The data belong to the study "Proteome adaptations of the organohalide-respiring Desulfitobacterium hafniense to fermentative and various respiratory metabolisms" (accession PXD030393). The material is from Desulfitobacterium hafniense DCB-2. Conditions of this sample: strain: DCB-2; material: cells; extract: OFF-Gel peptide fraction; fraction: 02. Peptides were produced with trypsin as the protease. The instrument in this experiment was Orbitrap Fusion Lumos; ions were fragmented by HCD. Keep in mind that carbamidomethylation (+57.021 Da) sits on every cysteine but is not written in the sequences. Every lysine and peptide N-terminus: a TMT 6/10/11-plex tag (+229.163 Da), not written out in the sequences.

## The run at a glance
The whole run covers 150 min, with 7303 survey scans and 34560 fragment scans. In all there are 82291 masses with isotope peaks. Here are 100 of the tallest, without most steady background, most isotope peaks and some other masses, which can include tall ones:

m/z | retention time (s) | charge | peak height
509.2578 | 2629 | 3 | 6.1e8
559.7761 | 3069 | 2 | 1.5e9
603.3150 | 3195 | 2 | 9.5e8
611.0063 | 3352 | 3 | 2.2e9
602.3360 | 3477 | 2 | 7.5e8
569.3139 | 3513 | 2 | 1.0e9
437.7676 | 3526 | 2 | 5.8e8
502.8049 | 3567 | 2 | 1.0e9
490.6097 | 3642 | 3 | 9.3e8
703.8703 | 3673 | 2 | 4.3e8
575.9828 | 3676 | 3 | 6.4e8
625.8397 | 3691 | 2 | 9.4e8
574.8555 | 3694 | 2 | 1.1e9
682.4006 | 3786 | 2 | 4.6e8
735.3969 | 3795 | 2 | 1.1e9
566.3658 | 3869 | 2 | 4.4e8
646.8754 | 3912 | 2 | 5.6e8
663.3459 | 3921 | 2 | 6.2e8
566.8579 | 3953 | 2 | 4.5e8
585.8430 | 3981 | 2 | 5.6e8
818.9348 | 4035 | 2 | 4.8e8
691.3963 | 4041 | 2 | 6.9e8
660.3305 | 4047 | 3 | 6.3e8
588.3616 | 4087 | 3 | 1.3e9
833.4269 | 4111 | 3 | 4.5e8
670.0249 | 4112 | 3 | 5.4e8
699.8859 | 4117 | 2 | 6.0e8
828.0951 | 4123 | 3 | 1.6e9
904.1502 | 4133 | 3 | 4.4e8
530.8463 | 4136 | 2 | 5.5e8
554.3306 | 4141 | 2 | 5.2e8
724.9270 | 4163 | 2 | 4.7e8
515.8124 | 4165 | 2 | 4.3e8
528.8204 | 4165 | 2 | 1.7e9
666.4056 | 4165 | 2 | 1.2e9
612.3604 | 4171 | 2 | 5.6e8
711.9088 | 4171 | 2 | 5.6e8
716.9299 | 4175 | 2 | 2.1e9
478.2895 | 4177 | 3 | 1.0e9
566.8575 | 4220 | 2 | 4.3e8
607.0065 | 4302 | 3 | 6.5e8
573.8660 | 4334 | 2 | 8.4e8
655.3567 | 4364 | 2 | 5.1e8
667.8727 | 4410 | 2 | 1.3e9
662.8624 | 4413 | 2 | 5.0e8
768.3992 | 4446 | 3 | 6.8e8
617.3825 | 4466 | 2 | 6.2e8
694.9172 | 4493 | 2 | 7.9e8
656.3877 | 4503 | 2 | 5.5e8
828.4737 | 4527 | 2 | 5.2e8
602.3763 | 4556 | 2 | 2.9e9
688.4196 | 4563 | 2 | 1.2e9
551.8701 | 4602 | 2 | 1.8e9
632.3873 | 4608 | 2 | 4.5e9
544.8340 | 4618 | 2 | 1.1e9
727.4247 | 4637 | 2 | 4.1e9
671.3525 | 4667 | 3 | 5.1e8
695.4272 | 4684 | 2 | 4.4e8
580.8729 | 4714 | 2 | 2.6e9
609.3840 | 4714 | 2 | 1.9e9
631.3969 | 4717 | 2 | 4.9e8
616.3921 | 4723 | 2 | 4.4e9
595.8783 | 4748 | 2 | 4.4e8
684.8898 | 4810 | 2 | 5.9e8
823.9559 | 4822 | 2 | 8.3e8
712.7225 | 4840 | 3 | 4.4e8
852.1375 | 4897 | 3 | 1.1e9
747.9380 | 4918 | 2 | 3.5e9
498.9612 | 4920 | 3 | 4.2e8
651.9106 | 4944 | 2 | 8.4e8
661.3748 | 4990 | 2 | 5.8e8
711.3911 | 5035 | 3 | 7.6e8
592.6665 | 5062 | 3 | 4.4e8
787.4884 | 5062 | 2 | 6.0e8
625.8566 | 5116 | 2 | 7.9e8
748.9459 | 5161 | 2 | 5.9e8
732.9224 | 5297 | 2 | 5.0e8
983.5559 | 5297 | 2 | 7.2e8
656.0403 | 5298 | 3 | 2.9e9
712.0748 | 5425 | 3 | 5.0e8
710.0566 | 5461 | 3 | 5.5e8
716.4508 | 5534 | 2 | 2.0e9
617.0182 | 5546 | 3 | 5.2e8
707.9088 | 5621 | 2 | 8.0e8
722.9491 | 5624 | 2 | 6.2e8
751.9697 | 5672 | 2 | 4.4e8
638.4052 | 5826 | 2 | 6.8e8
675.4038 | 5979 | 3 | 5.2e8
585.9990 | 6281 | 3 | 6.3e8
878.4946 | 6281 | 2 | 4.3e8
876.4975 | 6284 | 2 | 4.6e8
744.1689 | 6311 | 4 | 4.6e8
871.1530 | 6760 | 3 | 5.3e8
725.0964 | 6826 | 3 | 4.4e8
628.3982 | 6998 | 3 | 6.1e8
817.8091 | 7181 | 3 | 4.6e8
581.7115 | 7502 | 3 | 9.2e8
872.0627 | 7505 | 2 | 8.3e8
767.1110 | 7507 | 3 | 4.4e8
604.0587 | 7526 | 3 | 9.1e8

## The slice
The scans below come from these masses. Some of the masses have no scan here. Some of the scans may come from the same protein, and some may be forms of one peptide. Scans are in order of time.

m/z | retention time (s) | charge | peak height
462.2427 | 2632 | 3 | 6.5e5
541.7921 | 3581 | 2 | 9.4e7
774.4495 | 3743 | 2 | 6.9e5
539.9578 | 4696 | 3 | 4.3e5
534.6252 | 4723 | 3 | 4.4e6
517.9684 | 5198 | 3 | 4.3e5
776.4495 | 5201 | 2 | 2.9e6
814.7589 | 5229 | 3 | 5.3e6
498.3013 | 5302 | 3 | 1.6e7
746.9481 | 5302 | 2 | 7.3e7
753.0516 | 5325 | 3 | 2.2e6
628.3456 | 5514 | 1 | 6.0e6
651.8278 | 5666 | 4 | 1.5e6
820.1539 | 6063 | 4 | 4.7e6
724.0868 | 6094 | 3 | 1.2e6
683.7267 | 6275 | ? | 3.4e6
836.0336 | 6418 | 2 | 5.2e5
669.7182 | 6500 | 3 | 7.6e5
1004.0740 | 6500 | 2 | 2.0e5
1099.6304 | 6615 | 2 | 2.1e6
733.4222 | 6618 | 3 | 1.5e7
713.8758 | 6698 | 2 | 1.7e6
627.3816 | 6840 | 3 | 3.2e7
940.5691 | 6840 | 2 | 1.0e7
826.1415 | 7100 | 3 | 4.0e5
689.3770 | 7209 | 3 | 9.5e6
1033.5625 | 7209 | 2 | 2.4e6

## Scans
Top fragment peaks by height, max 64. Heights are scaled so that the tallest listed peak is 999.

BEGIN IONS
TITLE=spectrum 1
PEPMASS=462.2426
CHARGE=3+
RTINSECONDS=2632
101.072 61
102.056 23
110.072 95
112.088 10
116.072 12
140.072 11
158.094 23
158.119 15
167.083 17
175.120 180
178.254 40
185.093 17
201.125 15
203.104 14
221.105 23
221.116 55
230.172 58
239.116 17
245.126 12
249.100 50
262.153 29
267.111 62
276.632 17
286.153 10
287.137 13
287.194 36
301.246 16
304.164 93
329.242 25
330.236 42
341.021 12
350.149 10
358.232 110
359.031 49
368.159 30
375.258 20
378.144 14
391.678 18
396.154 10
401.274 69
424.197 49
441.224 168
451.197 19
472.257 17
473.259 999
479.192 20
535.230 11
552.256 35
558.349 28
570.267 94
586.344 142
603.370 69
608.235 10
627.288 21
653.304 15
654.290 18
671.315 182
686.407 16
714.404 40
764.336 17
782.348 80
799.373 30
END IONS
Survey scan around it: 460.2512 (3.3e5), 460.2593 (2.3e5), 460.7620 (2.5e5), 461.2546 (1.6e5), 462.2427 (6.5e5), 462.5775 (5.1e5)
Matched peaks: 101.072 = imm Q, 102.056 = imm E, 110.072 = imm H, 112.088 = imm R-NH3, 158.094 = y(1)-NH3, 175.120 = y(1), 221.116 = y(3)++, 230.172 = whole tag, 239.116 = internal EH-CO, 249.100 = internal EH-H2O, 267.111 = internal EH, 276.632 = y(4)-H2O++, 286.153 = y(2)-H2O, 287.137 = y(2)-NH3, 287.194 = b(1), 304.164 = y(2), 330.236 = a(2), 350.149 = internal TEH-H2O, 358.232 = b(2), 368.159 = internal TEH, 378.144 = internal EHE-H2O, 391.678 = y(6)-NH3++, 396.154 = internal EHE, 424.197 = y(3)-NH3, 441.224 = y(3), 473.259 = b(3), 552.256 = y(4)-H2O, 558.349 = a(4), 570.267 = y(4), 586.344 = b(4), 653.304 = y(5)-H2O, 654.290 = y(5)-NH3, 671.315 = y(5), 686.407 = a(5), 714.404 = b(5), 782.348 = y(6)-NH3, 799.373 = y(6)
Matches: {"GADLQTEHER": "almost certain, 99%"}

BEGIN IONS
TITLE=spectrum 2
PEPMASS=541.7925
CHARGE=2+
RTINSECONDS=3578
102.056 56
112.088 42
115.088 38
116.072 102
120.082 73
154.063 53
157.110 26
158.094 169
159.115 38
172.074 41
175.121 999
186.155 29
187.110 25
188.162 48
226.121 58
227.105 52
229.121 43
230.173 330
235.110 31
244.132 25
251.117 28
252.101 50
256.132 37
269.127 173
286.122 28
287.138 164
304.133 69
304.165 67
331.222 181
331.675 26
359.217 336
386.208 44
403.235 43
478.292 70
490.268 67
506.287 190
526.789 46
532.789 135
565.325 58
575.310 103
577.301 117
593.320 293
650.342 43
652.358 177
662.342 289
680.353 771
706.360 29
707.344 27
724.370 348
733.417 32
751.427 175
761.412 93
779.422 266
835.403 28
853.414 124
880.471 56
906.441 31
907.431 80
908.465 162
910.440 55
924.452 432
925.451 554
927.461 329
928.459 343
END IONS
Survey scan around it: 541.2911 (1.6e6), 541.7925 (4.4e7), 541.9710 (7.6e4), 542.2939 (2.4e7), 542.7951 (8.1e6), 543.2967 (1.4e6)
Matched peaks: 102.056 = imm E, 112.088 = imm R-NH3, 120.082 = imm F, 157.110 = y(1)-H2O, 158.094 = y(1)-NH3, 159.115 = internal SV-CO, 175.121 = y(1), 187.110 = internal SV, 229.121 = internal VE, 230.173 = whole tag, 235.110 = internal FS, 287.138 = y(2)-NH3, 304.165 = y(2), 331.222 = a(1), 359.217 = b(1), 386.208 = y(3)-NH3, 403.235 = y(3), 478.292 = a(2), 490.268 = y(4), 506.287 = b(2), 532.789 = precursor-H2O++, 565.325 = a(3), 575.310 = b(3)-H2O, 577.301 = y(5), 593.320 = b(3), 652.358 = a(4), 662.342 = b(4)-H2O, 680.353 = b(4), 706.360 = y(6)-H2O, 707.344 = y(6)-NH3, 724.370 = y(6), 751.427 = a(5), 761.412 = b(5)-H2O, 779.422 = b(5), 880.471 = a(6), 908.465 = b(6)
Matches: {"EFSSVER": "almost certain, 99%"}

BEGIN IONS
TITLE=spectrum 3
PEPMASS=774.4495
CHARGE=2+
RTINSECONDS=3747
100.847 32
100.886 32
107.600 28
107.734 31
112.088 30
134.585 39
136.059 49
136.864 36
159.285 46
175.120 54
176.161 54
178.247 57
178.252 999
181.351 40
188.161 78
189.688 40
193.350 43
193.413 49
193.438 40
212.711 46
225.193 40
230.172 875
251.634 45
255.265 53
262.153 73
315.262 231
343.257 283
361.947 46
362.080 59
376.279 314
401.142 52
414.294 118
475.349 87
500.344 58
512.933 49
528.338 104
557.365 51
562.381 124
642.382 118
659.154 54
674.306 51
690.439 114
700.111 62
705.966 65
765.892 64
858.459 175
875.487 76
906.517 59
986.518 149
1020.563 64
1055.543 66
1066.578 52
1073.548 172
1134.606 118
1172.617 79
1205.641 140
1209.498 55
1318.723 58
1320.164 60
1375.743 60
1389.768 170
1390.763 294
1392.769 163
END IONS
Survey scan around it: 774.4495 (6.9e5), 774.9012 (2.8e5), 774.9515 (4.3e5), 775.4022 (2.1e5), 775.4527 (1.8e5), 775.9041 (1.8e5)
Matched peaks: 230.172 = whole tag, 315.262 = a(1), 343.257 = b(1), 376.279 = y(1), 414.294 = b(2), 475.349 = y(2), 500.344 = a(3), 528.338 = b(3), 562.381 = y(3), 642.382 = b(4), 690.439 = y(4), 858.459 = b(6), 906.517 = y(6), 986.518 = b(7), 1020.563 = y(7), 1055.543 = b(8)-H2O, 1073.548 = b(8), 1134.606 = y(8), 1172.617 = b(9), 1205.641 = y(9)
Matches: {"LANNSEQSVK": "almost certain, 99%"}

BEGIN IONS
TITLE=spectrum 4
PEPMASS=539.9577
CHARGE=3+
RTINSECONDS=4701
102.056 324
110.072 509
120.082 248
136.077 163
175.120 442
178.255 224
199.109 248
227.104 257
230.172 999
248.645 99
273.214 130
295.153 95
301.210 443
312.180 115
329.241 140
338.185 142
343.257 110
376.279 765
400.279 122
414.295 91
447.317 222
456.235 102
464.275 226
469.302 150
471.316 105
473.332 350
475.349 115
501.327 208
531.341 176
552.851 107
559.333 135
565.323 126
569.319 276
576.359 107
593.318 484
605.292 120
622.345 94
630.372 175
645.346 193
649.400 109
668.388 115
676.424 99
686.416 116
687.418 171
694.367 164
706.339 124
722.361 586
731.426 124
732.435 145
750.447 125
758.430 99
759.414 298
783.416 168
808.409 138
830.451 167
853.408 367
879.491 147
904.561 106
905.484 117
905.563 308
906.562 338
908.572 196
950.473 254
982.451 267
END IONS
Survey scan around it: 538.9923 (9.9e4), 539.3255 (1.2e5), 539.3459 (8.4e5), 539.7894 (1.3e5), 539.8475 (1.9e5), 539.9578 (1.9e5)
Matched peaks: no ion series assigned
Matches: no confident match

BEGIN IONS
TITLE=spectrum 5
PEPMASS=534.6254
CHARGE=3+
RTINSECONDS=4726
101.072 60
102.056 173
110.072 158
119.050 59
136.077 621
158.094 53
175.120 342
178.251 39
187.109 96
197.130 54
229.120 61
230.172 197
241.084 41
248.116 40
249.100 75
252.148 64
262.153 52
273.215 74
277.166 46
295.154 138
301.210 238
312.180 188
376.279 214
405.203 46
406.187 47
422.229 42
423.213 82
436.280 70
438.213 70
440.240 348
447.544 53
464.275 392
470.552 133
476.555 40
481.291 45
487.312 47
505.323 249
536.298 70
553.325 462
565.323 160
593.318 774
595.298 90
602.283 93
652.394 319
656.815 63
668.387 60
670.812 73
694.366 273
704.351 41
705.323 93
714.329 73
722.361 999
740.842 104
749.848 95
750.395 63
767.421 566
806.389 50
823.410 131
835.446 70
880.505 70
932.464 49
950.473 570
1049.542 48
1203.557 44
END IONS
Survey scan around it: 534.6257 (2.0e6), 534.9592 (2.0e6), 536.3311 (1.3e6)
Matched peaks: 101.072 = imm Q, 102.056 = imm E, 110.072 = imm H, 136.077 = imm Y, 158.094 = y(1)-NH3, 175.120 = y(1), 229.120 = internal ID, 230.172 = whole tag, 273.215 = a(1), 277.166 = y(4)++, 295.154 = y(2)-NH3, 301.210 = b(1), 312.180 = y(2), 422.229 = y(3)-H2O, 423.213 = y(3)-NH3, 436.280 = a(2), 440.240 = y(3), 464.275 = b(2), 536.298 = y(4)-NH3, 553.325 = y(4), 565.323 = a(3), 593.318 = b(3), 652.394 = y(5), 694.366 = a(4), 704.351 = b(4)-H2O, 722.361 = b(4), 750.395 = y(6)-NH3, 767.421 = y(6), 835.446 = b(5), 880.505 = y(7), 932.464 = b(6)-H2O, 950.473 = b(6), 1049.542 = b(7)
Matches: {"AYEEIDVLQHR": "almost certain, 99%"}

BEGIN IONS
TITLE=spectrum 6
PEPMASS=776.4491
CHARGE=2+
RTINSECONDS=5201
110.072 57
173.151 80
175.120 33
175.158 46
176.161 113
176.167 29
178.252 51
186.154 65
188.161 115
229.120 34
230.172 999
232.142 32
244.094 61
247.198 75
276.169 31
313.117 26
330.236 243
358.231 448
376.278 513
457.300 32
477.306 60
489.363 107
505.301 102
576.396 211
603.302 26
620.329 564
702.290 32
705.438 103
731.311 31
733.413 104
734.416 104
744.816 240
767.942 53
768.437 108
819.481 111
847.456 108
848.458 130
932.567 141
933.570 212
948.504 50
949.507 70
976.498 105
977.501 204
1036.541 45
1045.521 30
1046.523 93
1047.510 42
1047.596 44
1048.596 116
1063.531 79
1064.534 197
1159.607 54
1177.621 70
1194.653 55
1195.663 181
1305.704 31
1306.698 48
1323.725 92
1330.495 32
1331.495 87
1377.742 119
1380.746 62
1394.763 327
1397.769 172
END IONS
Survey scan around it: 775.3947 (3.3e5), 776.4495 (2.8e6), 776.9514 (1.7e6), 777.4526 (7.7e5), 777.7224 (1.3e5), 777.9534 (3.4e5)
Matched peaks: 229.120 = internal DL, 230.172 = whole tag, 244.094 = internal NE, 330.236 = a(1), 358.231 = b(1), 376.278 = y(1), 477.306 = a(2), 489.363 = y(2), 505.301 = b(2), 576.396 = y(3), 603.302 = b(3)-NH3, 620.329 = b(3), 705.438 = y(4), 733.413 = b(4), 767.942 = precursor-NH3++, 819.481 = y(5), 847.456 = b(5), 932.567 = y(6), 948.504 = a(6), 976.498 = b(6), 1045.521 = b(7)-H2O, 1047.596 = y(7), 1063.531 = b(7)
Matches: {"QFDLNESIK": "almost certain, 99%"}

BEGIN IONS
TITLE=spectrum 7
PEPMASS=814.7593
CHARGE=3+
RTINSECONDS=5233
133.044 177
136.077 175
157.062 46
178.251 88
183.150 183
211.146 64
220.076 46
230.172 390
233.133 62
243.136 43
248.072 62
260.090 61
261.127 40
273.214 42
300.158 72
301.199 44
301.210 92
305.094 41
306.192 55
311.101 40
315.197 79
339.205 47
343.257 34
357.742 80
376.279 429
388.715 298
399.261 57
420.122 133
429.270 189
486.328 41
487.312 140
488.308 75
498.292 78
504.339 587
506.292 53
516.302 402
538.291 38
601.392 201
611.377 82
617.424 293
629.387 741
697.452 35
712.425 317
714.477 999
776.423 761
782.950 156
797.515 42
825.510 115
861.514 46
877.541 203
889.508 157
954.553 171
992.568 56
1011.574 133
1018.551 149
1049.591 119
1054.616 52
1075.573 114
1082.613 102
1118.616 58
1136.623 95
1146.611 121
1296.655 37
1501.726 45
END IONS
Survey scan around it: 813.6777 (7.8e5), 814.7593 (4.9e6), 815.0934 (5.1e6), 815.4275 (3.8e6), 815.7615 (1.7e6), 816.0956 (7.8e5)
Matched peaks: 133.044 = imm C(cam), 136.077 = imm Y, 183.150 = internal PL-CO, 211.146 = internal PL, 220.076 = internal CS-CO, 230.172 = whole tag, 233.133 = internal IM(+15.99)-CO, 243.136 = internal IE, 248.072 = internal CS, 260.090 = internal SGD, 261.127 = internal IM(+15.99), 273.214 = a(1), 300.158 = internal IEG, 301.210 = b(1), 305.094 = internal CSG, 339.205 = internal PLQ, 357.742 = y(4)++, 376.279 = y(1), 420.122 = internal CSGD, 429.270 = b(2), 486.328 = y(2)-H2O, 487.312 = y(2)-NH3, 488.308 = a(3), 498.292 = b(3)-H2O, 504.339 = y(2), 516.302 = b(3), 601.392 = a(4), 611.377 = b(4)-H2O, 617.424 = y(3), 629.387 = b(4), 697.452 = y(4)-NH3, 712.425 = b(5)-CH4SO, 714.477 = y(4), 776.423 = b(5), 825.510 = b(6)-CH4SO, 861.514 = a(6), 877.541 = y(5), 889.508 = b(6), 954.553 = b(7)-CH4SO, 992.568 = y(6), 1011.574 = b(8)-CH4SO, 1018.551 = b(7), 1049.591 = y(7), 1075.573 = b(8), 1082.613 = b(9)-CH4SO, 1118.616 = y(8)-H2O, 1136.623 = y(8), 1146.611 = b(9), 1296.655 = y(9), 1501.726 = b(13)-CH4SO
Matches: {"AQSIM(+15.99)IEGACSGDYPLQK": "almost certain, 99%"}

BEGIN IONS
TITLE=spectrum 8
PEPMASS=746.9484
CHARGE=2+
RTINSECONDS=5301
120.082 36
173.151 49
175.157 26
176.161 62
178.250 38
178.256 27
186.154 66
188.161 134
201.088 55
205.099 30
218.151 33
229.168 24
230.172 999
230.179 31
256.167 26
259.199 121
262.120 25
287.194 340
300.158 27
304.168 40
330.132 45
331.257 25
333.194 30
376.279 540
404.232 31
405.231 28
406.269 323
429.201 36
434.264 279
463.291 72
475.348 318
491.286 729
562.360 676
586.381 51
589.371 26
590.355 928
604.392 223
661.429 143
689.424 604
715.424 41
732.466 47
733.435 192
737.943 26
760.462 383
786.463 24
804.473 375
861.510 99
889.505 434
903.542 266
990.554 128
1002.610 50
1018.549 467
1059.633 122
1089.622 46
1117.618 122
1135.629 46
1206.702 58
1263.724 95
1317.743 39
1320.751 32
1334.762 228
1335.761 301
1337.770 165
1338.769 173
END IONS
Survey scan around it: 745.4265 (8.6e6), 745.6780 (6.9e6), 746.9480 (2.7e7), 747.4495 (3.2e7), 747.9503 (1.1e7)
Matched peaks: 120.082 = imm F, 201.088 = internal AE, 205.099 = internal FG, 230.172 = whole tag, 256.167 = internal GVV, 259.199 = a(1), 287.194 = b(1), 300.158 = internal VAE, 304.168 = internal FGV, 330.132 = internal AEE, 376.279 = y(1), 406.269 = a(2), 429.201 = internal VAEE, 434.264 = b(2), 463.291 = a(3), 475.348 = y(2), 491.286 = b(3), 562.360 = a(4), 586.381 = y(3)-H2O, 590.355 = b(4), 604.392 = y(3), 661.429 = a(5), 689.424 = b(5), 715.424 = y(4)-H2O, 732.466 = a(6), 733.435 = y(4), 737.943 = precursor-H2O++, 760.462 = b(6), 786.463 = y(5)-H2O, 804.473 = y(5), 861.510 = a(7), 889.505 = b(7), 903.542 = y(6), 990.554 = a(8), 1002.610 = y(7), 1018.549 = b(8), 1059.633 = y(8), 1089.622 = a(9), 1117.618 = b(9), 1206.702 = y(9)
Matches: {"GFGVVAEEVK": "almost certain, 99%"}

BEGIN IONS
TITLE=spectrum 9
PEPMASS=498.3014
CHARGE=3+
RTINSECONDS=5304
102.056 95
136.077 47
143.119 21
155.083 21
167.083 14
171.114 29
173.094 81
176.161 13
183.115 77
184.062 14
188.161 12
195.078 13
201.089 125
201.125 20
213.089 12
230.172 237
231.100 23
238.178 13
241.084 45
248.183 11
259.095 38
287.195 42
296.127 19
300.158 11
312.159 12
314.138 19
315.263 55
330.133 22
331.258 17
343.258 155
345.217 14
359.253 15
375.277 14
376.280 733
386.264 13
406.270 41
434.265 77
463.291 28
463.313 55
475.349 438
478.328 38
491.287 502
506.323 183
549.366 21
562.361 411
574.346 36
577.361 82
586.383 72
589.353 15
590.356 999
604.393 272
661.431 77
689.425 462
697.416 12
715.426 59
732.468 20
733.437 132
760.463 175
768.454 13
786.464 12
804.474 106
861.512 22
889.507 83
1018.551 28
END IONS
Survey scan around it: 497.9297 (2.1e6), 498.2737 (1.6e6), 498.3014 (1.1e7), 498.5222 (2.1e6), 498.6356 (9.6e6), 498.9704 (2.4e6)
The same neutral mass as scan 8, at another charge and at about the same time. Shared peaks include scan 8's b(6), b(7), b(8), y(1), y(2), y(3), y(4) and y(5).
Matched peaks: 102.056 = imm E, 143.119 = internal VA-CO, 171.114 = internal VA, 173.094 = internal AE-CO, 201.089 = internal AE, 230.172 = whole tag, 231.100 = internal EE-CO, 238.178 = y(2)++, 241.084 = internal EE-H2O, 259.095 = internal EE, 287.195 = b(1), 300.158 = internal VAE, 330.133 = internal AEE, 359.253 = y(1)-NH3, 376.280 = y(1), 406.270 = a(2), 434.265 = b(2), 463.291 = a(3), 475.349 = y(2), 491.287 = b(3), 562.361 = a(4), 586.383 = y(3)-H2O, 590.356 = b(4), 604.393 = y(3), 661.431 = a(5), 689.425 = b(5), 715.426 = y(4)-H2O, 732.468 = a(6), 733.437 = y(4), 760.463 = b(6), 786.464 = y(5)-H2O, 804.474 = y(5), 861.512 = a(7), 889.507 = b(7), 1018.551 = b(8)
Matches: {"GFGVVAEEVK": "almost certain, 99%"}

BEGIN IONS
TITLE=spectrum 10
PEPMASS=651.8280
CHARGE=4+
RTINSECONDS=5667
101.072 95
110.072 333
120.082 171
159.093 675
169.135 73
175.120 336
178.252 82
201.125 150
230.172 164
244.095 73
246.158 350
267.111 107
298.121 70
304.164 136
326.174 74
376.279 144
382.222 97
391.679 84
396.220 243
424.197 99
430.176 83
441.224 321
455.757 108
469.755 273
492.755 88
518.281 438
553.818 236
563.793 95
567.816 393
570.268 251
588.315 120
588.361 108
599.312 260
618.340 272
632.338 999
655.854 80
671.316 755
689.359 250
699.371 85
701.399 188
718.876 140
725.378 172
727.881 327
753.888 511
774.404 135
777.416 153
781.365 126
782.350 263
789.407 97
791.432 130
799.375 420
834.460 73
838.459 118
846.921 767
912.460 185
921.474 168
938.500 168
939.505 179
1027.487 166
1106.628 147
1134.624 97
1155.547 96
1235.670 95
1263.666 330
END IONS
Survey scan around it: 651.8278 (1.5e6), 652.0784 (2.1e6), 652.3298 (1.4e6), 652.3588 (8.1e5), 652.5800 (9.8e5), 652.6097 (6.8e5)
Against scan 1, the neutral mass is about 1219.58 Da heavier. Shared peaks include scan 1's y(1), y(2), y(3), y(4), y(5) and y(6).
Matched peaks: 101.072 = imm Q, 110.072 = imm H, 120.082 = imm F, 159.093 = imm W, 175.120 = y(1), 230.172 = whole tag, 244.095 = internal GAD, 267.111 = internal EH, 304.164 = y(2), 326.174 = internal PVE, 391.679 = y(6)-NH3++, 396.220 = b(4)++, 424.197 = y(3)-NH3, 430.176 = internal WGAD, 441.224 = y(3), 469.755 = b(5)++, 518.281 = b(6)++, 567.816 = b(7)++, 570.268 = y(4), 632.338 = b(8)++, 671.316 = y(5), 725.378 = b(9)++, 753.888 = b(10)++, 774.404 = b(4)-NH3, 781.365 = y(6)-H2O, 782.350 = y(6)-NH3, 789.407 = b(11)++, 791.432 = b(4), 799.375 = y(6), 846.921 = b(12)++, 912.460 = y(7), 921.474 = b(5)-NH3, 938.500 = b(5), 939.505 = b(5) isotope, 1027.487 = y(8), 1106.628 = a(7), 1134.624 = b(7), 1155.547 = y(10), 1235.670 = a(8), 1263.666 = b(8)
Matches: {"ERFEFPVEWGADLQTEHER": "almost certain, 98%"}

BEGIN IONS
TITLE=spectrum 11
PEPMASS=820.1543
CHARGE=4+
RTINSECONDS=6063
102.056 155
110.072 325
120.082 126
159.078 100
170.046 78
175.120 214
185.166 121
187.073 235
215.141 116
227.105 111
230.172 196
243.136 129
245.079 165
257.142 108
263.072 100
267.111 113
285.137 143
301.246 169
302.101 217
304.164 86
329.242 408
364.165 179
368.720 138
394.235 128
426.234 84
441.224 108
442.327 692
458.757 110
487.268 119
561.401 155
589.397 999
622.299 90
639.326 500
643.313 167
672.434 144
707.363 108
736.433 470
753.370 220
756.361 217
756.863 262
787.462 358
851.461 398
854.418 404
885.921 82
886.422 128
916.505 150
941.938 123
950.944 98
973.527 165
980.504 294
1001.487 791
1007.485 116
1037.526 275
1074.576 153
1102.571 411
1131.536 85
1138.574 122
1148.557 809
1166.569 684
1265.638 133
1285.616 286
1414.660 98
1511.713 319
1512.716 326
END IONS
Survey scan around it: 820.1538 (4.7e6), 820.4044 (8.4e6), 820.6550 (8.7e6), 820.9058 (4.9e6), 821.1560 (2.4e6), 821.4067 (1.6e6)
Matched peaks: 102.056 = imm E, 110.072 = imm H, 120.082 = imm F, 159.078 = internal TG, 175.120 = y(1), 187.073 = internal EG, 215.141 = internal LE-CO, 227.105 = internal PE, 230.172 = whole tag, 243.136 = internal LE, 245.079 = internal DE, 257.142 = internal HF-CO, 263.072 = internal M(+15.99)D, 267.111 = internal EH, 285.137 = internal HF, 301.246 = a(1), 302.101 = internal DEG, 304.164 = y(2), 329.242 = b(1), 364.165 = internal PEH, 441.224 = y(3), 442.327 = b(2), 561.401 = a(3), 589.397 = b(3), 622.299 = y(5)-NH3, 639.326 = y(5), 643.313 = y(10)++, 672.434 = b(4)-CH4SO, 736.433 = b(4), 753.370 = y(6), 756.361 = y(12)++, 756.863 = y(12)++ isotope, 787.462 = b(5)-CH4SO, 851.461 = b(5), 854.418 = y(7), 885.921 = y(15)++, 886.422 = y(15)++ isotope, 916.505 = b(6)-CH4SO, 973.527 = b(7)-CH4SO, 980.504 = b(6), 1001.487 = y(8), 1037.526 = b(7), 1102.571 = b(8)-CH4SO, 1131.536 = y(9)-NH3, 1138.574 = a(8), 1148.557 = y(9), 1166.569 = b(8), 1265.638 = b(9), 1285.616 = y(10), 1414.660 = y(11), 1511.713 = y(12), 1512.716 = y(12) isotope
Matches: {"VLFM(+15.99)DEGEVLETGTPEHFFTNPTHER": "almost certain, 99%"}

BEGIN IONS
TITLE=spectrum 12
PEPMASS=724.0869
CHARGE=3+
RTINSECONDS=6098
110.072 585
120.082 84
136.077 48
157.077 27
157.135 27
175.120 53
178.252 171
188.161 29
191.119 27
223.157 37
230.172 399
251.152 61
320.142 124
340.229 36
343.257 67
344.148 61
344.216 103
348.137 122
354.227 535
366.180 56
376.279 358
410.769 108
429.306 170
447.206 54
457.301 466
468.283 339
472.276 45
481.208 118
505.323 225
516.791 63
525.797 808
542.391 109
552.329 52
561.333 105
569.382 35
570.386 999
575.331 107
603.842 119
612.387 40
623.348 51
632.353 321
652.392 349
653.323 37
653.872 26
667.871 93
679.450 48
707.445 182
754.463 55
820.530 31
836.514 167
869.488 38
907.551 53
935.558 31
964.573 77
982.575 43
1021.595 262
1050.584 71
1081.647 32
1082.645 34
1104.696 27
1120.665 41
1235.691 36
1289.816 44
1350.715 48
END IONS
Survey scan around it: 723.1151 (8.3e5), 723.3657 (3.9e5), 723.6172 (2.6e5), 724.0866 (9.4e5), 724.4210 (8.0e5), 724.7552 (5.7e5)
Matched peaks: 110.072 = imm H, 120.082 = imm F, 223.157 = internal IH-CO, 230.172 = whole tag, 251.152 = internal IH, 344.148 = internal LDD, 344.216 = b(2), 354.227 = b(5)++, 366.180 = internal HLD, 376.279 = y(1), 410.769 = b(6)++, 429.306 = a(3), 457.301 = b(3), 468.283 = b(7)++, 481.208 = internal HLDD, 505.323 = y(2), 516.791 = b(8)-H2O++, 525.797 = b(8)++, 542.391 = a(4), 570.386 = b(4), 575.331 = b(9)++, 603.842 = b(10)++, 623.348 = b(11)-H2O++, 632.353 = b(11)++, 652.392 = y(3), 667.871 = b(12)++, 679.450 = a(5), 707.445 = b(5), 820.530 = b(6), 836.514 = y(5), 907.551 = y(6), 935.558 = b(7), 964.573 = y(7), 1021.595 = y(8), 1050.584 = b(8), 1120.665 = y(9), 1235.691 = y(10), 1350.715 = y(11)
Matches: {"GGIIHLDDVGGAIAFEK": "almost certain, 99%"}

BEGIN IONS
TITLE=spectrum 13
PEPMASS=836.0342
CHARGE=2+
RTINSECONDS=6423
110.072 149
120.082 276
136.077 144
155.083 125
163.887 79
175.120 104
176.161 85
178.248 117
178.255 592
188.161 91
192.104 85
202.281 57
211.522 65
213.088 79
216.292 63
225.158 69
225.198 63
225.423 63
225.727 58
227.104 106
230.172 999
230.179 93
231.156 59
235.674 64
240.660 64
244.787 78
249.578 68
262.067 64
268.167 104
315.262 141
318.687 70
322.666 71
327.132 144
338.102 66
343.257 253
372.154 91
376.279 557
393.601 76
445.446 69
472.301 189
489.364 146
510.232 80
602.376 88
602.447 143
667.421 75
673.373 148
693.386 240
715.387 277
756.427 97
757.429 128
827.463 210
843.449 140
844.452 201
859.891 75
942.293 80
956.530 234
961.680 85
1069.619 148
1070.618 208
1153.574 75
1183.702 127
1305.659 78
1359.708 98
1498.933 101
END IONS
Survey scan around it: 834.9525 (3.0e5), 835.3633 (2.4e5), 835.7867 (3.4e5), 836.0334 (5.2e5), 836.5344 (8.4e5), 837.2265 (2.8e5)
Matched peaks: 230.172 = whole tag, 315.262 = a(1), 343.257 = b(1), 372.154 = internal QDQ, 376.279 = y(1), 472.301 = b(2), 489.364 = y(2), 602.447 = y(3), 715.387 = b(4), 843.449 = b(5), 956.530 = b(6), 1069.619 = b(7)
Matches: {"LEQDQLLLLK": "almost certain, 99%"}

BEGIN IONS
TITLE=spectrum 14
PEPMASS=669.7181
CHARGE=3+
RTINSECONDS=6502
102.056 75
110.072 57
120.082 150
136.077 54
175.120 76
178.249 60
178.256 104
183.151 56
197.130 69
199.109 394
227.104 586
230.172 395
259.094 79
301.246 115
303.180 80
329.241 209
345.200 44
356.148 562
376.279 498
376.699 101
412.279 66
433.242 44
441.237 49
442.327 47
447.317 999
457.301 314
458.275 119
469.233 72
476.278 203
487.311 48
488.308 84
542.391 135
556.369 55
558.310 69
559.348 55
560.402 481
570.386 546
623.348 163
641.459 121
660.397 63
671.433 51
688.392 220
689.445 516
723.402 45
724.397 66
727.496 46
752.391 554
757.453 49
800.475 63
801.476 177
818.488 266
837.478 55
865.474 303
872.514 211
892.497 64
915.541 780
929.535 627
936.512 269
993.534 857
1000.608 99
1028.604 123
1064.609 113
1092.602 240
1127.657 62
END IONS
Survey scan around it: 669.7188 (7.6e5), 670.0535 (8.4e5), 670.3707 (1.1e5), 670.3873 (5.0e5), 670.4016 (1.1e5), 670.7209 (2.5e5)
Matched peaks: 102.056 = imm E, 120.082 = imm F, 197.130 = internal VP, 199.109 = internal PE-CO, 227.104 = internal PE, 230.172 = whole tag, 259.094 = internal EE, 301.246 = a(1), 329.241 = b(1), 356.148 = internal PEE, 376.279 = y(1), 412.279 = b(2)-CH4SO, 447.317 = y(2), 458.275 = y(6)++, 469.233 = internal PEEI, 476.278 = b(2), 542.391 = y(3)-H2O, 559.348 = b(3)-CH4SO, 560.402 = y(3), 623.348 = b(3), 671.433 = y(4)-H2O, 688.392 = b(4)-CH4SO, 689.445 = y(4), 724.397 = a(4), 752.391 = b(4), 800.475 = y(5)-H2O, 801.476 = b(5)-CH4SO, 818.488 = y(5), 837.478 = a(5), 865.474 = b(5), 872.514 = b(6)-CH4SO, 915.541 = y(6), 929.535 = b(7)-CH4SO, 936.512 = b(6), 993.534 = b(7), 1028.604 = b(8)-CH4SO, 1064.609 = a(8), 1092.602 = b(8)
Matches: {"VM(+15.99)FELAGVPEEIAK": "almost certain, 99%"}

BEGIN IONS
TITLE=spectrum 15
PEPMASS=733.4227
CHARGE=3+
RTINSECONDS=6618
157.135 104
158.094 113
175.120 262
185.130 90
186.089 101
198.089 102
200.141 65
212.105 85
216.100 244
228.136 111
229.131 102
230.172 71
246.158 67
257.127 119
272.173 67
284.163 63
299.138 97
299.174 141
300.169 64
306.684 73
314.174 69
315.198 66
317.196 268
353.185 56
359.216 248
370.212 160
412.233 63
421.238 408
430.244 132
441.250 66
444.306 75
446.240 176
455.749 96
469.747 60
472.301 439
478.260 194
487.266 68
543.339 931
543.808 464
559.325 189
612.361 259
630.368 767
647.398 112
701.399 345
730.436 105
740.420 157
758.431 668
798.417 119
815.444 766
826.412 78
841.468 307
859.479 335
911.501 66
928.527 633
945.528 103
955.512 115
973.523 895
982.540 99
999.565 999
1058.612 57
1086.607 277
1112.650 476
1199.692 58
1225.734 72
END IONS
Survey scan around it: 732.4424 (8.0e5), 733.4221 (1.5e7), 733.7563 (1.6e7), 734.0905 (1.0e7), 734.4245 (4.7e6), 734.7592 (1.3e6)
Matched peaks: 157.135 = internal IA-CO, 158.094 = y(1)-NH3, 175.120 = y(1), 185.130 = internal IA, 186.089 = internal NA, 198.089 = internal SQ-H2O, 200.141 = internal NL-CO, 216.100 = internal SQ, 228.136 = internal NL, 229.131 = y(2)-NH3, 230.172 = whole tag, 246.158 = y(2), 257.127 = internal NAA, 299.174 = internal ALN, 300.169 = y(3)-NH3, 314.174 = internal AIE, 317.196 = y(3), 359.216 = b(1), 370.212 = internal ALNA, 444.306 = a(2), 446.240 = y(4), 472.301 = b(2), 543.339 = b(3), 559.325 = y(5), 612.361 = b(4)-H2O, 630.368 = b(4), 701.399 = y(7), 730.436 = a(5), 740.420 = b(5)-H2O, 758.431 = b(5), 798.417 = y(8)-NH3, 815.444 = y(8), 841.468 = b(6)-H2O, 859.479 = b(6), 911.501 = y(9)-NH3, 928.527 = y(9), 945.528 = a(7), 955.512 = b(7)-H2O, 973.523 = b(7), 982.540 = y(10)-NH3, 999.565 = y(10), 1058.612 = a(8), 1086.607 = b(8), 1112.650 = y(11), 1199.692 = b(9), 1225.734 = y(12)
Matches: {"EIASQTNLLALNAAIEAAR": "almost certain, 99%"}

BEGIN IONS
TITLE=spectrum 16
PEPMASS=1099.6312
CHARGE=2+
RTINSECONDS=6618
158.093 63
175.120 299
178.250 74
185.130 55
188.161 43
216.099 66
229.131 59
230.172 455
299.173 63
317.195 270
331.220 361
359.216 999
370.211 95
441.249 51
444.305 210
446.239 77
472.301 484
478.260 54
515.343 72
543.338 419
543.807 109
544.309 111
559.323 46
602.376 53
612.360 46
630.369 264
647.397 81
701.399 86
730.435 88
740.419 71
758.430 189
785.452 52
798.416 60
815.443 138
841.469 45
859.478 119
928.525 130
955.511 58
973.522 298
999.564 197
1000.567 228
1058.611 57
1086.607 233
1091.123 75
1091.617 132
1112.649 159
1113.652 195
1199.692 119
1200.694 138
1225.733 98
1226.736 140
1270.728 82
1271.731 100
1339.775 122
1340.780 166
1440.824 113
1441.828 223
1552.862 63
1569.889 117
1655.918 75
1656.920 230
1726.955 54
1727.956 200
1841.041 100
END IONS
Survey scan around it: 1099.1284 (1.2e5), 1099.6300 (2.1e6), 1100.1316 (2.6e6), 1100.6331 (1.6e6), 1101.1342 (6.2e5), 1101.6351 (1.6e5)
Same neutral mass as scan 15, in a different charge state and at about the same time. Recurring here: that scan's y(4), y(5), y(7), y(8), y(9), y(10), y(11) and y(12).
Matched peaks: 158.093 = y(1)-NH3, 175.120 = y(1), 185.130 = internal IA, 216.099 = internal SQ, 229.131 = y(2)-NH3, 230.172 = whole tag, 299.173 = internal ALN, 317.195 = y(3), 331.220 = a(1), 359.216 = b(1), 370.211 = internal ALNA, 444.305 = a(2), 446.239 = y(4), 472.301 = b(2), 515.343 = a(3), 543.338 = b(3), 559.323 = y(5), 602.376 = a(4), 612.360 = b(4)-H2O, 630.369 = b(4), 701.399 = y(7), 730.435 = a(5), 740.419 = b(5)-H2O, 758.430 = b(5), 798.416 = y(8)-NH3, 815.443 = y(8), 841.469 = b(6)-H2O, 859.478 = b(6), 928.525 = y(9), 955.511 = b(7)-H2O, 973.522 = b(7), 999.564 = y(10), 1000.567 = y(10) isotope, 1058.611 = a(8), 1086.607 = b(8), 1091.123 = precursor-NH3++, 1091.617 = precursor-NH3++ isotope, 1112.649 = y(11), 1113.652 = y(11) isotope, 1199.692 = b(9), 1200.694 = b(9) isotope, 1225.733 = y(12), 1226.736 = y(12) isotope, 1270.728 = b(10), 1271.731 = b(10) isotope, 1339.775 = y(13), 1340.780 = y(13) isotope, 1440.824 = y(14), 1655.918 = y(16), 1726.955 = y(17)
Matches: {"EIASQTNLLALNAAIEAAR": "almost certain, 99%"}

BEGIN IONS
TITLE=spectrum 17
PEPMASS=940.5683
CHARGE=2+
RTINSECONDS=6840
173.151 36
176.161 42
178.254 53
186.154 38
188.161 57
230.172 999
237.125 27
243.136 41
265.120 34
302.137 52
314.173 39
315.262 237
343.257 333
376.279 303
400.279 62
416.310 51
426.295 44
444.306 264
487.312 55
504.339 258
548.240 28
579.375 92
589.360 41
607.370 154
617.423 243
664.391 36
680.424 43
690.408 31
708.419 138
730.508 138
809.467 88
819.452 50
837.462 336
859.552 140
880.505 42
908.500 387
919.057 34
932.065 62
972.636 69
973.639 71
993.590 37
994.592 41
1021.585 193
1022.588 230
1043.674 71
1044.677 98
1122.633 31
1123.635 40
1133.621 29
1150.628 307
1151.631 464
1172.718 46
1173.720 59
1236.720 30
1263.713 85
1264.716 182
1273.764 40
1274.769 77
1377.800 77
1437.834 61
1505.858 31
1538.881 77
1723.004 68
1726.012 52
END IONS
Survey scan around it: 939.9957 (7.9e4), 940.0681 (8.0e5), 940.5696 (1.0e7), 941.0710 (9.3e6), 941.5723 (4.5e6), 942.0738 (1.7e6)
Matched peaks: 230.172 = whole tag, 237.125 = internal TY-CO, 243.136 = internal IE, 265.120 = internal TY, 302.137 = internal TEA, 314.173 = internal EAI, 315.262 = a(1), 343.257 = b(1), 376.279 = y(1), 416.310 = a(2), 426.295 = b(2)-H2O, 444.306 = b(2), 487.312 = y(2)-NH3, 504.339 = y(2), 579.375 = a(3), 589.360 = b(3)-H2O, 607.370 = b(3), 617.423 = y(3), 680.424 = a(4), 690.408 = b(4)-H2O, 708.419 = b(4), 730.508 = y(4), 809.467 = a(5), 819.452 = b(5)-H2O, 837.462 = b(5), 859.552 = y(5), 880.505 = a(6), 908.500 = b(6), 972.636 = y(6), 973.639 = y(6) isotope, 993.590 = a(7), 994.592 = a(7) isotope, 1021.585 = b(7), 1022.588 = b(7) isotope, 1043.674 = y(7), 1122.633 = a(8), 1123.635 = a(8) isotope, 1150.628 = b(8), 1172.718 = y(8), 1173.720 = y(8) isotope, 1263.713 = b(9), 1273.764 = y(9)
Matches: {"LTYTEAIEILQK": "almost certain, 99%"}

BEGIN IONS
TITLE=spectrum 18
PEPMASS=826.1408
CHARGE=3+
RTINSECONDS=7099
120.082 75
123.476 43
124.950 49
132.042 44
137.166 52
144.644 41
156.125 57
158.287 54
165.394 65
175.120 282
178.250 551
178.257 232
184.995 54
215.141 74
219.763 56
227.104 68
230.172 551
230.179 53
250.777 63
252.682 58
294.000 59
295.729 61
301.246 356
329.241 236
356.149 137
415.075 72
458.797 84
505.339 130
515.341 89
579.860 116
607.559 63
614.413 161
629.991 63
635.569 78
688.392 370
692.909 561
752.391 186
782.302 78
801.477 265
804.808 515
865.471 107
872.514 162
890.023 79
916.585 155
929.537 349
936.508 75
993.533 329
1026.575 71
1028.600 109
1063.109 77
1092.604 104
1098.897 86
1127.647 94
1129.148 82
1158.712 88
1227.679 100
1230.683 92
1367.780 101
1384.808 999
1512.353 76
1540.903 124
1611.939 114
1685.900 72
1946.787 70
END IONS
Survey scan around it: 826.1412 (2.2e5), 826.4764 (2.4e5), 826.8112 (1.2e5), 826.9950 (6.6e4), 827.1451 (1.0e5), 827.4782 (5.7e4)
Against scan 14, the neutral mass is about 469.27 Da heavier. Recurring here: that scan's b(1), b(4), b(5), b(6), b(7) and b(8). Moved by the same mass, divided by the ion's charge: that scan's y(2) to 916.585 (y(6) here), y(4) to 1158.712 (y(8) here), y(6) to 1384.808 (y(10) here), y(6)++ to 692.909 (y(10)++ here).
Matched peaks: 120.082 = imm F, 175.120 = y(1), 227.104 = internal PE, 230.172 = whole tag, 301.246 = a(1), 329.241 = b(1), 356.149 = internal PEE, 458.797 = y(6)++, 515.341 = y(7)++, 579.860 = y(8)++, 688.392 = b(4)-CH4SO, 692.909 = y(10)++, 752.391 = b(4), 801.477 = b(5)-CH4SO, 804.808 = precursor-CH4SO+++, 865.471 = b(5), 872.514 = b(6)-CH4SO, 916.585 = y(6), 929.537 = b(7)-CH4SO, 936.508 = b(6), 993.533 = b(7), 1028.600 = b(8)-CH4SO, 1092.604 = b(8), 1158.712 = y(8), 1367.780 = y(10)-NH3, 1384.808 = y(10), 1540.903 = y(12), 1611.939 = y(13)
Matches: {"VM(+15.99)FELAGVPEEIAKEALR": "almost certain, 99%"}

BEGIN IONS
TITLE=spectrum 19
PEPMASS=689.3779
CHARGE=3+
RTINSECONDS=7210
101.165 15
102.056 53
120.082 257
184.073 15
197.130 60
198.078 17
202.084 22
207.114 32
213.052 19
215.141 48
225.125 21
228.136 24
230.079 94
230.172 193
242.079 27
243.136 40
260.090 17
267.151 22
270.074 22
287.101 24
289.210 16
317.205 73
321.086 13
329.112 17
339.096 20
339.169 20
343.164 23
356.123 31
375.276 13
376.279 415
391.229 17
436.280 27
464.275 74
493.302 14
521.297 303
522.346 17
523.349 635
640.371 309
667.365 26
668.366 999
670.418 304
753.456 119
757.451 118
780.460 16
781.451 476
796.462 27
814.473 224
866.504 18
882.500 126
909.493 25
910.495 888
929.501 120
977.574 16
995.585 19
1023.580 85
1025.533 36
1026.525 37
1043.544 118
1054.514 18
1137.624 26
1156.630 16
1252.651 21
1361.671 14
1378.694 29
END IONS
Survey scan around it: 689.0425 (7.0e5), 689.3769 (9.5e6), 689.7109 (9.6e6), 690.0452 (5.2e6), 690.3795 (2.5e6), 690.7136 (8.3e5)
Matched peaks: 102.056 = imm E, 120.082 = imm F, 202.084 = internal ND-CO, 215.141 = internal IE-CO, 225.125 = internal IE-H2O, 228.136 = internal IN, 230.079 = internal ND, 230.172 = whole tag, 242.079 = internal DGS-H2O, 243.136 = internal IE, 260.090 = internal DGS, 287.101 = internal NDG, 289.210 = a(1), 317.205 = b(1), 343.164 = internal IND, 376.279 = y(1), 436.280 = a(2), 464.275 = b(2), 493.302 = a(3), 521.297 = b(3), 523.349 = y(2), 640.371 = a(4), 668.366 = b(4), 670.418 = y(3), 753.456 = a(5), 757.451 = y(4), 781.451 = b(5), 796.462 = y(5)-H2O, 814.473 = y(5), 882.500 = a(6), 910.495 = b(6), 929.501 = y(6), 995.585 = a(7), 1023.580 = b(7), 1025.533 = y(7)-H2O, 1026.525 = y(7)-NH3, 1043.544 = y(7), 1137.624 = b(8), 1156.630 = y(8), 1252.651 = b(9), 1378.694 = b(11)-H2O
Matches: {"SFGFIEINDGSFFK": "almost certain, 99%"}

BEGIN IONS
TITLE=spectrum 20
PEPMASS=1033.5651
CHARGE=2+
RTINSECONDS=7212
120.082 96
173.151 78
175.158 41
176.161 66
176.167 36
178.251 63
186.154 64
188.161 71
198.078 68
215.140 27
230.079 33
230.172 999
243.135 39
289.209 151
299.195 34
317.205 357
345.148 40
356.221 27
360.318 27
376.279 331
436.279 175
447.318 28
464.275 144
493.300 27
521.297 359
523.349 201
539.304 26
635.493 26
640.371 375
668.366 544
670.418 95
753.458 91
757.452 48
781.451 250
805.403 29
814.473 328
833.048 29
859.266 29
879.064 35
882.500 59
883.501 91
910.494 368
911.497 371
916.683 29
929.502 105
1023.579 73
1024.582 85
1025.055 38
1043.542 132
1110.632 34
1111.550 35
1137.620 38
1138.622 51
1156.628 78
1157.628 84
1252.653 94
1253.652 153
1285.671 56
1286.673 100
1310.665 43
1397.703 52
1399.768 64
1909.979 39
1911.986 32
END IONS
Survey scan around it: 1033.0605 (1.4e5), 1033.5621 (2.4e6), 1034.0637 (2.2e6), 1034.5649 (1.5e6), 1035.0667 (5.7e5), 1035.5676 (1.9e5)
Same neutral mass as scan 19, in a different charge state and at about the same time. The peaks in common include that scan's y(1), y(2), y(3), y(4), y(5), y(6), y(7) and y(8).
Matched peaks: 120.082 = imm F, 215.140 = internal IE-CO, 230.079 = internal ND, 230.172 = whole tag, 243.135 = internal IE, 289.209 = a(1), 317.205 = b(1), 356.221 = internal IEI, 376.279 = y(1), 436.279 = a(2), 464.275 = b(2), 493.300 = a(3), 521.297 = b(3), 523.349 = y(2), 640.371 = a(4), 668.366 = b(4), 670.418 = y(3), 753.458 = a(5), 757.452 = y(4), 781.451 = b(5), 814.473 = y(5), 882.500 = a(6), 910.494 = b(6), 911.497 = y(6)-H2O, 929.502 = y(6), 1023.579 = b(7), 1024.582 = b(7) isotope, 1025.055 = precursor-NH3++, 1043.542 = y(7), 1137.620 = b(8), 1138.622 = y(8)-H2O, 1156.628 = y(8), 1157.628 = y(8) isotope, 1252.653 = b(9), 1285.671 = y(9)
Matches: {"SFGFIEINDGSFFK": "almost certain, 99%"}

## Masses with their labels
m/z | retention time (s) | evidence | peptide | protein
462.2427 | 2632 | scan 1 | GADLQTEHER | asnS
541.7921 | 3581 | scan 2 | EFSSVER | Methyl-accepting chemotaxis sensory transducer (B8FVJ6)
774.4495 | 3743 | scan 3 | LANNSEQSVK | Methyl-accepting chemotaxis sensory transducer (B8FVJ6)
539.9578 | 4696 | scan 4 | unknown | -
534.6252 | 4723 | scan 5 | AYEEIDVLQHR | Methyl-accepting chemotaxis sensory transducer (B8FVJ6)
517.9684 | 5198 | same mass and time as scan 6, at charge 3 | QFDLNESIK | Methyl-accepting chemotaxis sensory transducer (B8FVJ6)
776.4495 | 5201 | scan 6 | QFDLNESIK | Methyl-accepting chemotaxis sensory transducer (B8FVJ6)
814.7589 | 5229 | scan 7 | AQSIM(+15.99)IEGACSGDYPLQK | asnS
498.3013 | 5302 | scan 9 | GFGVVAEEVK | Methyl-accepting chemotaxis sensory transducer (B8FVJ6)
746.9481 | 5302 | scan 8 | GFGVVAEEVK | Methyl-accepting chemotaxis sensory transducer (B8FVJ6)
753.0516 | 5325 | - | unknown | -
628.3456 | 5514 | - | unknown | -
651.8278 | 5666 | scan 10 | ERFEFPVEWGADLQTEHER | asnS
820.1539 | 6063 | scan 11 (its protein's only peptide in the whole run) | VLFM(+15.99)DEGEVLETGTPEHFFTNPTHER | ABC transporter related (B8FZM8) (rests on one peptide)
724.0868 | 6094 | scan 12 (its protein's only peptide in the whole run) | GGIIHLDDVGGAIAFEK | Transposase IS4 family protein (B8G0N5) (rests on one peptide)
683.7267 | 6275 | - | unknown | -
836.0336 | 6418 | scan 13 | LEQDQLLLLK | Methyl-accepting chemotaxis sensory transducer (B8FVJ6)
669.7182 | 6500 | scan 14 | VM(+15.99)FELAGVPEEIAK | rplP
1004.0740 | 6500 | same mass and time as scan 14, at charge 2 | VM(+15.99)FELAGVPEEIAK | rplP
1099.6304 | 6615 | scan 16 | EIASQTNLLALNAAIEAAR | Methyl-accepting chemotaxis sensory transducer (B8FVJ6)
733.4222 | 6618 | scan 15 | EIASQTNLLALNAAIEAAR | Methyl-accepting chemotaxis sensory transducer (B8FVJ6)
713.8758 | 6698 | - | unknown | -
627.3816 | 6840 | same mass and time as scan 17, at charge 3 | LTYTEAIEILQK | asnS
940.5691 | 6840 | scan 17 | LTYTEAIEILQK | asnS
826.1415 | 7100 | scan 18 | VM(+15.99)FELAGVPEEIAKEALR | rplP
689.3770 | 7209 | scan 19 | SFGFIEINDGSFFK | asnS
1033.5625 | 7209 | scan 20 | SFGFIEINDGSFFK | asnS

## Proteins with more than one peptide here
- Scans 1, 7, 10, 17, 19 and 20: 5 peptides of Asparagine--tRNA ligase (asnS, Q24MK1). These scans cover residues 35-48, 93-110, 308-319 and 322-340 of its 463 residues.
- Scans 2, 3, 5, 6, 8, 9, 13, 15 and 16: 7 peptides of Methyl-accepting chemotaxis sensory transducer (Dhaf_4393, B8FVJ6). These scans cover residues 6-14, 18-27, 60-66, 173-183, 277-295, 302-311 and 313-322 of its 415 residues.
- Scans 14 and 18: 2 peptides of Large ribosomal subunit protein uL16 (rplP, B8G1X3). These scans cover residues 102-119 of its 145 residues.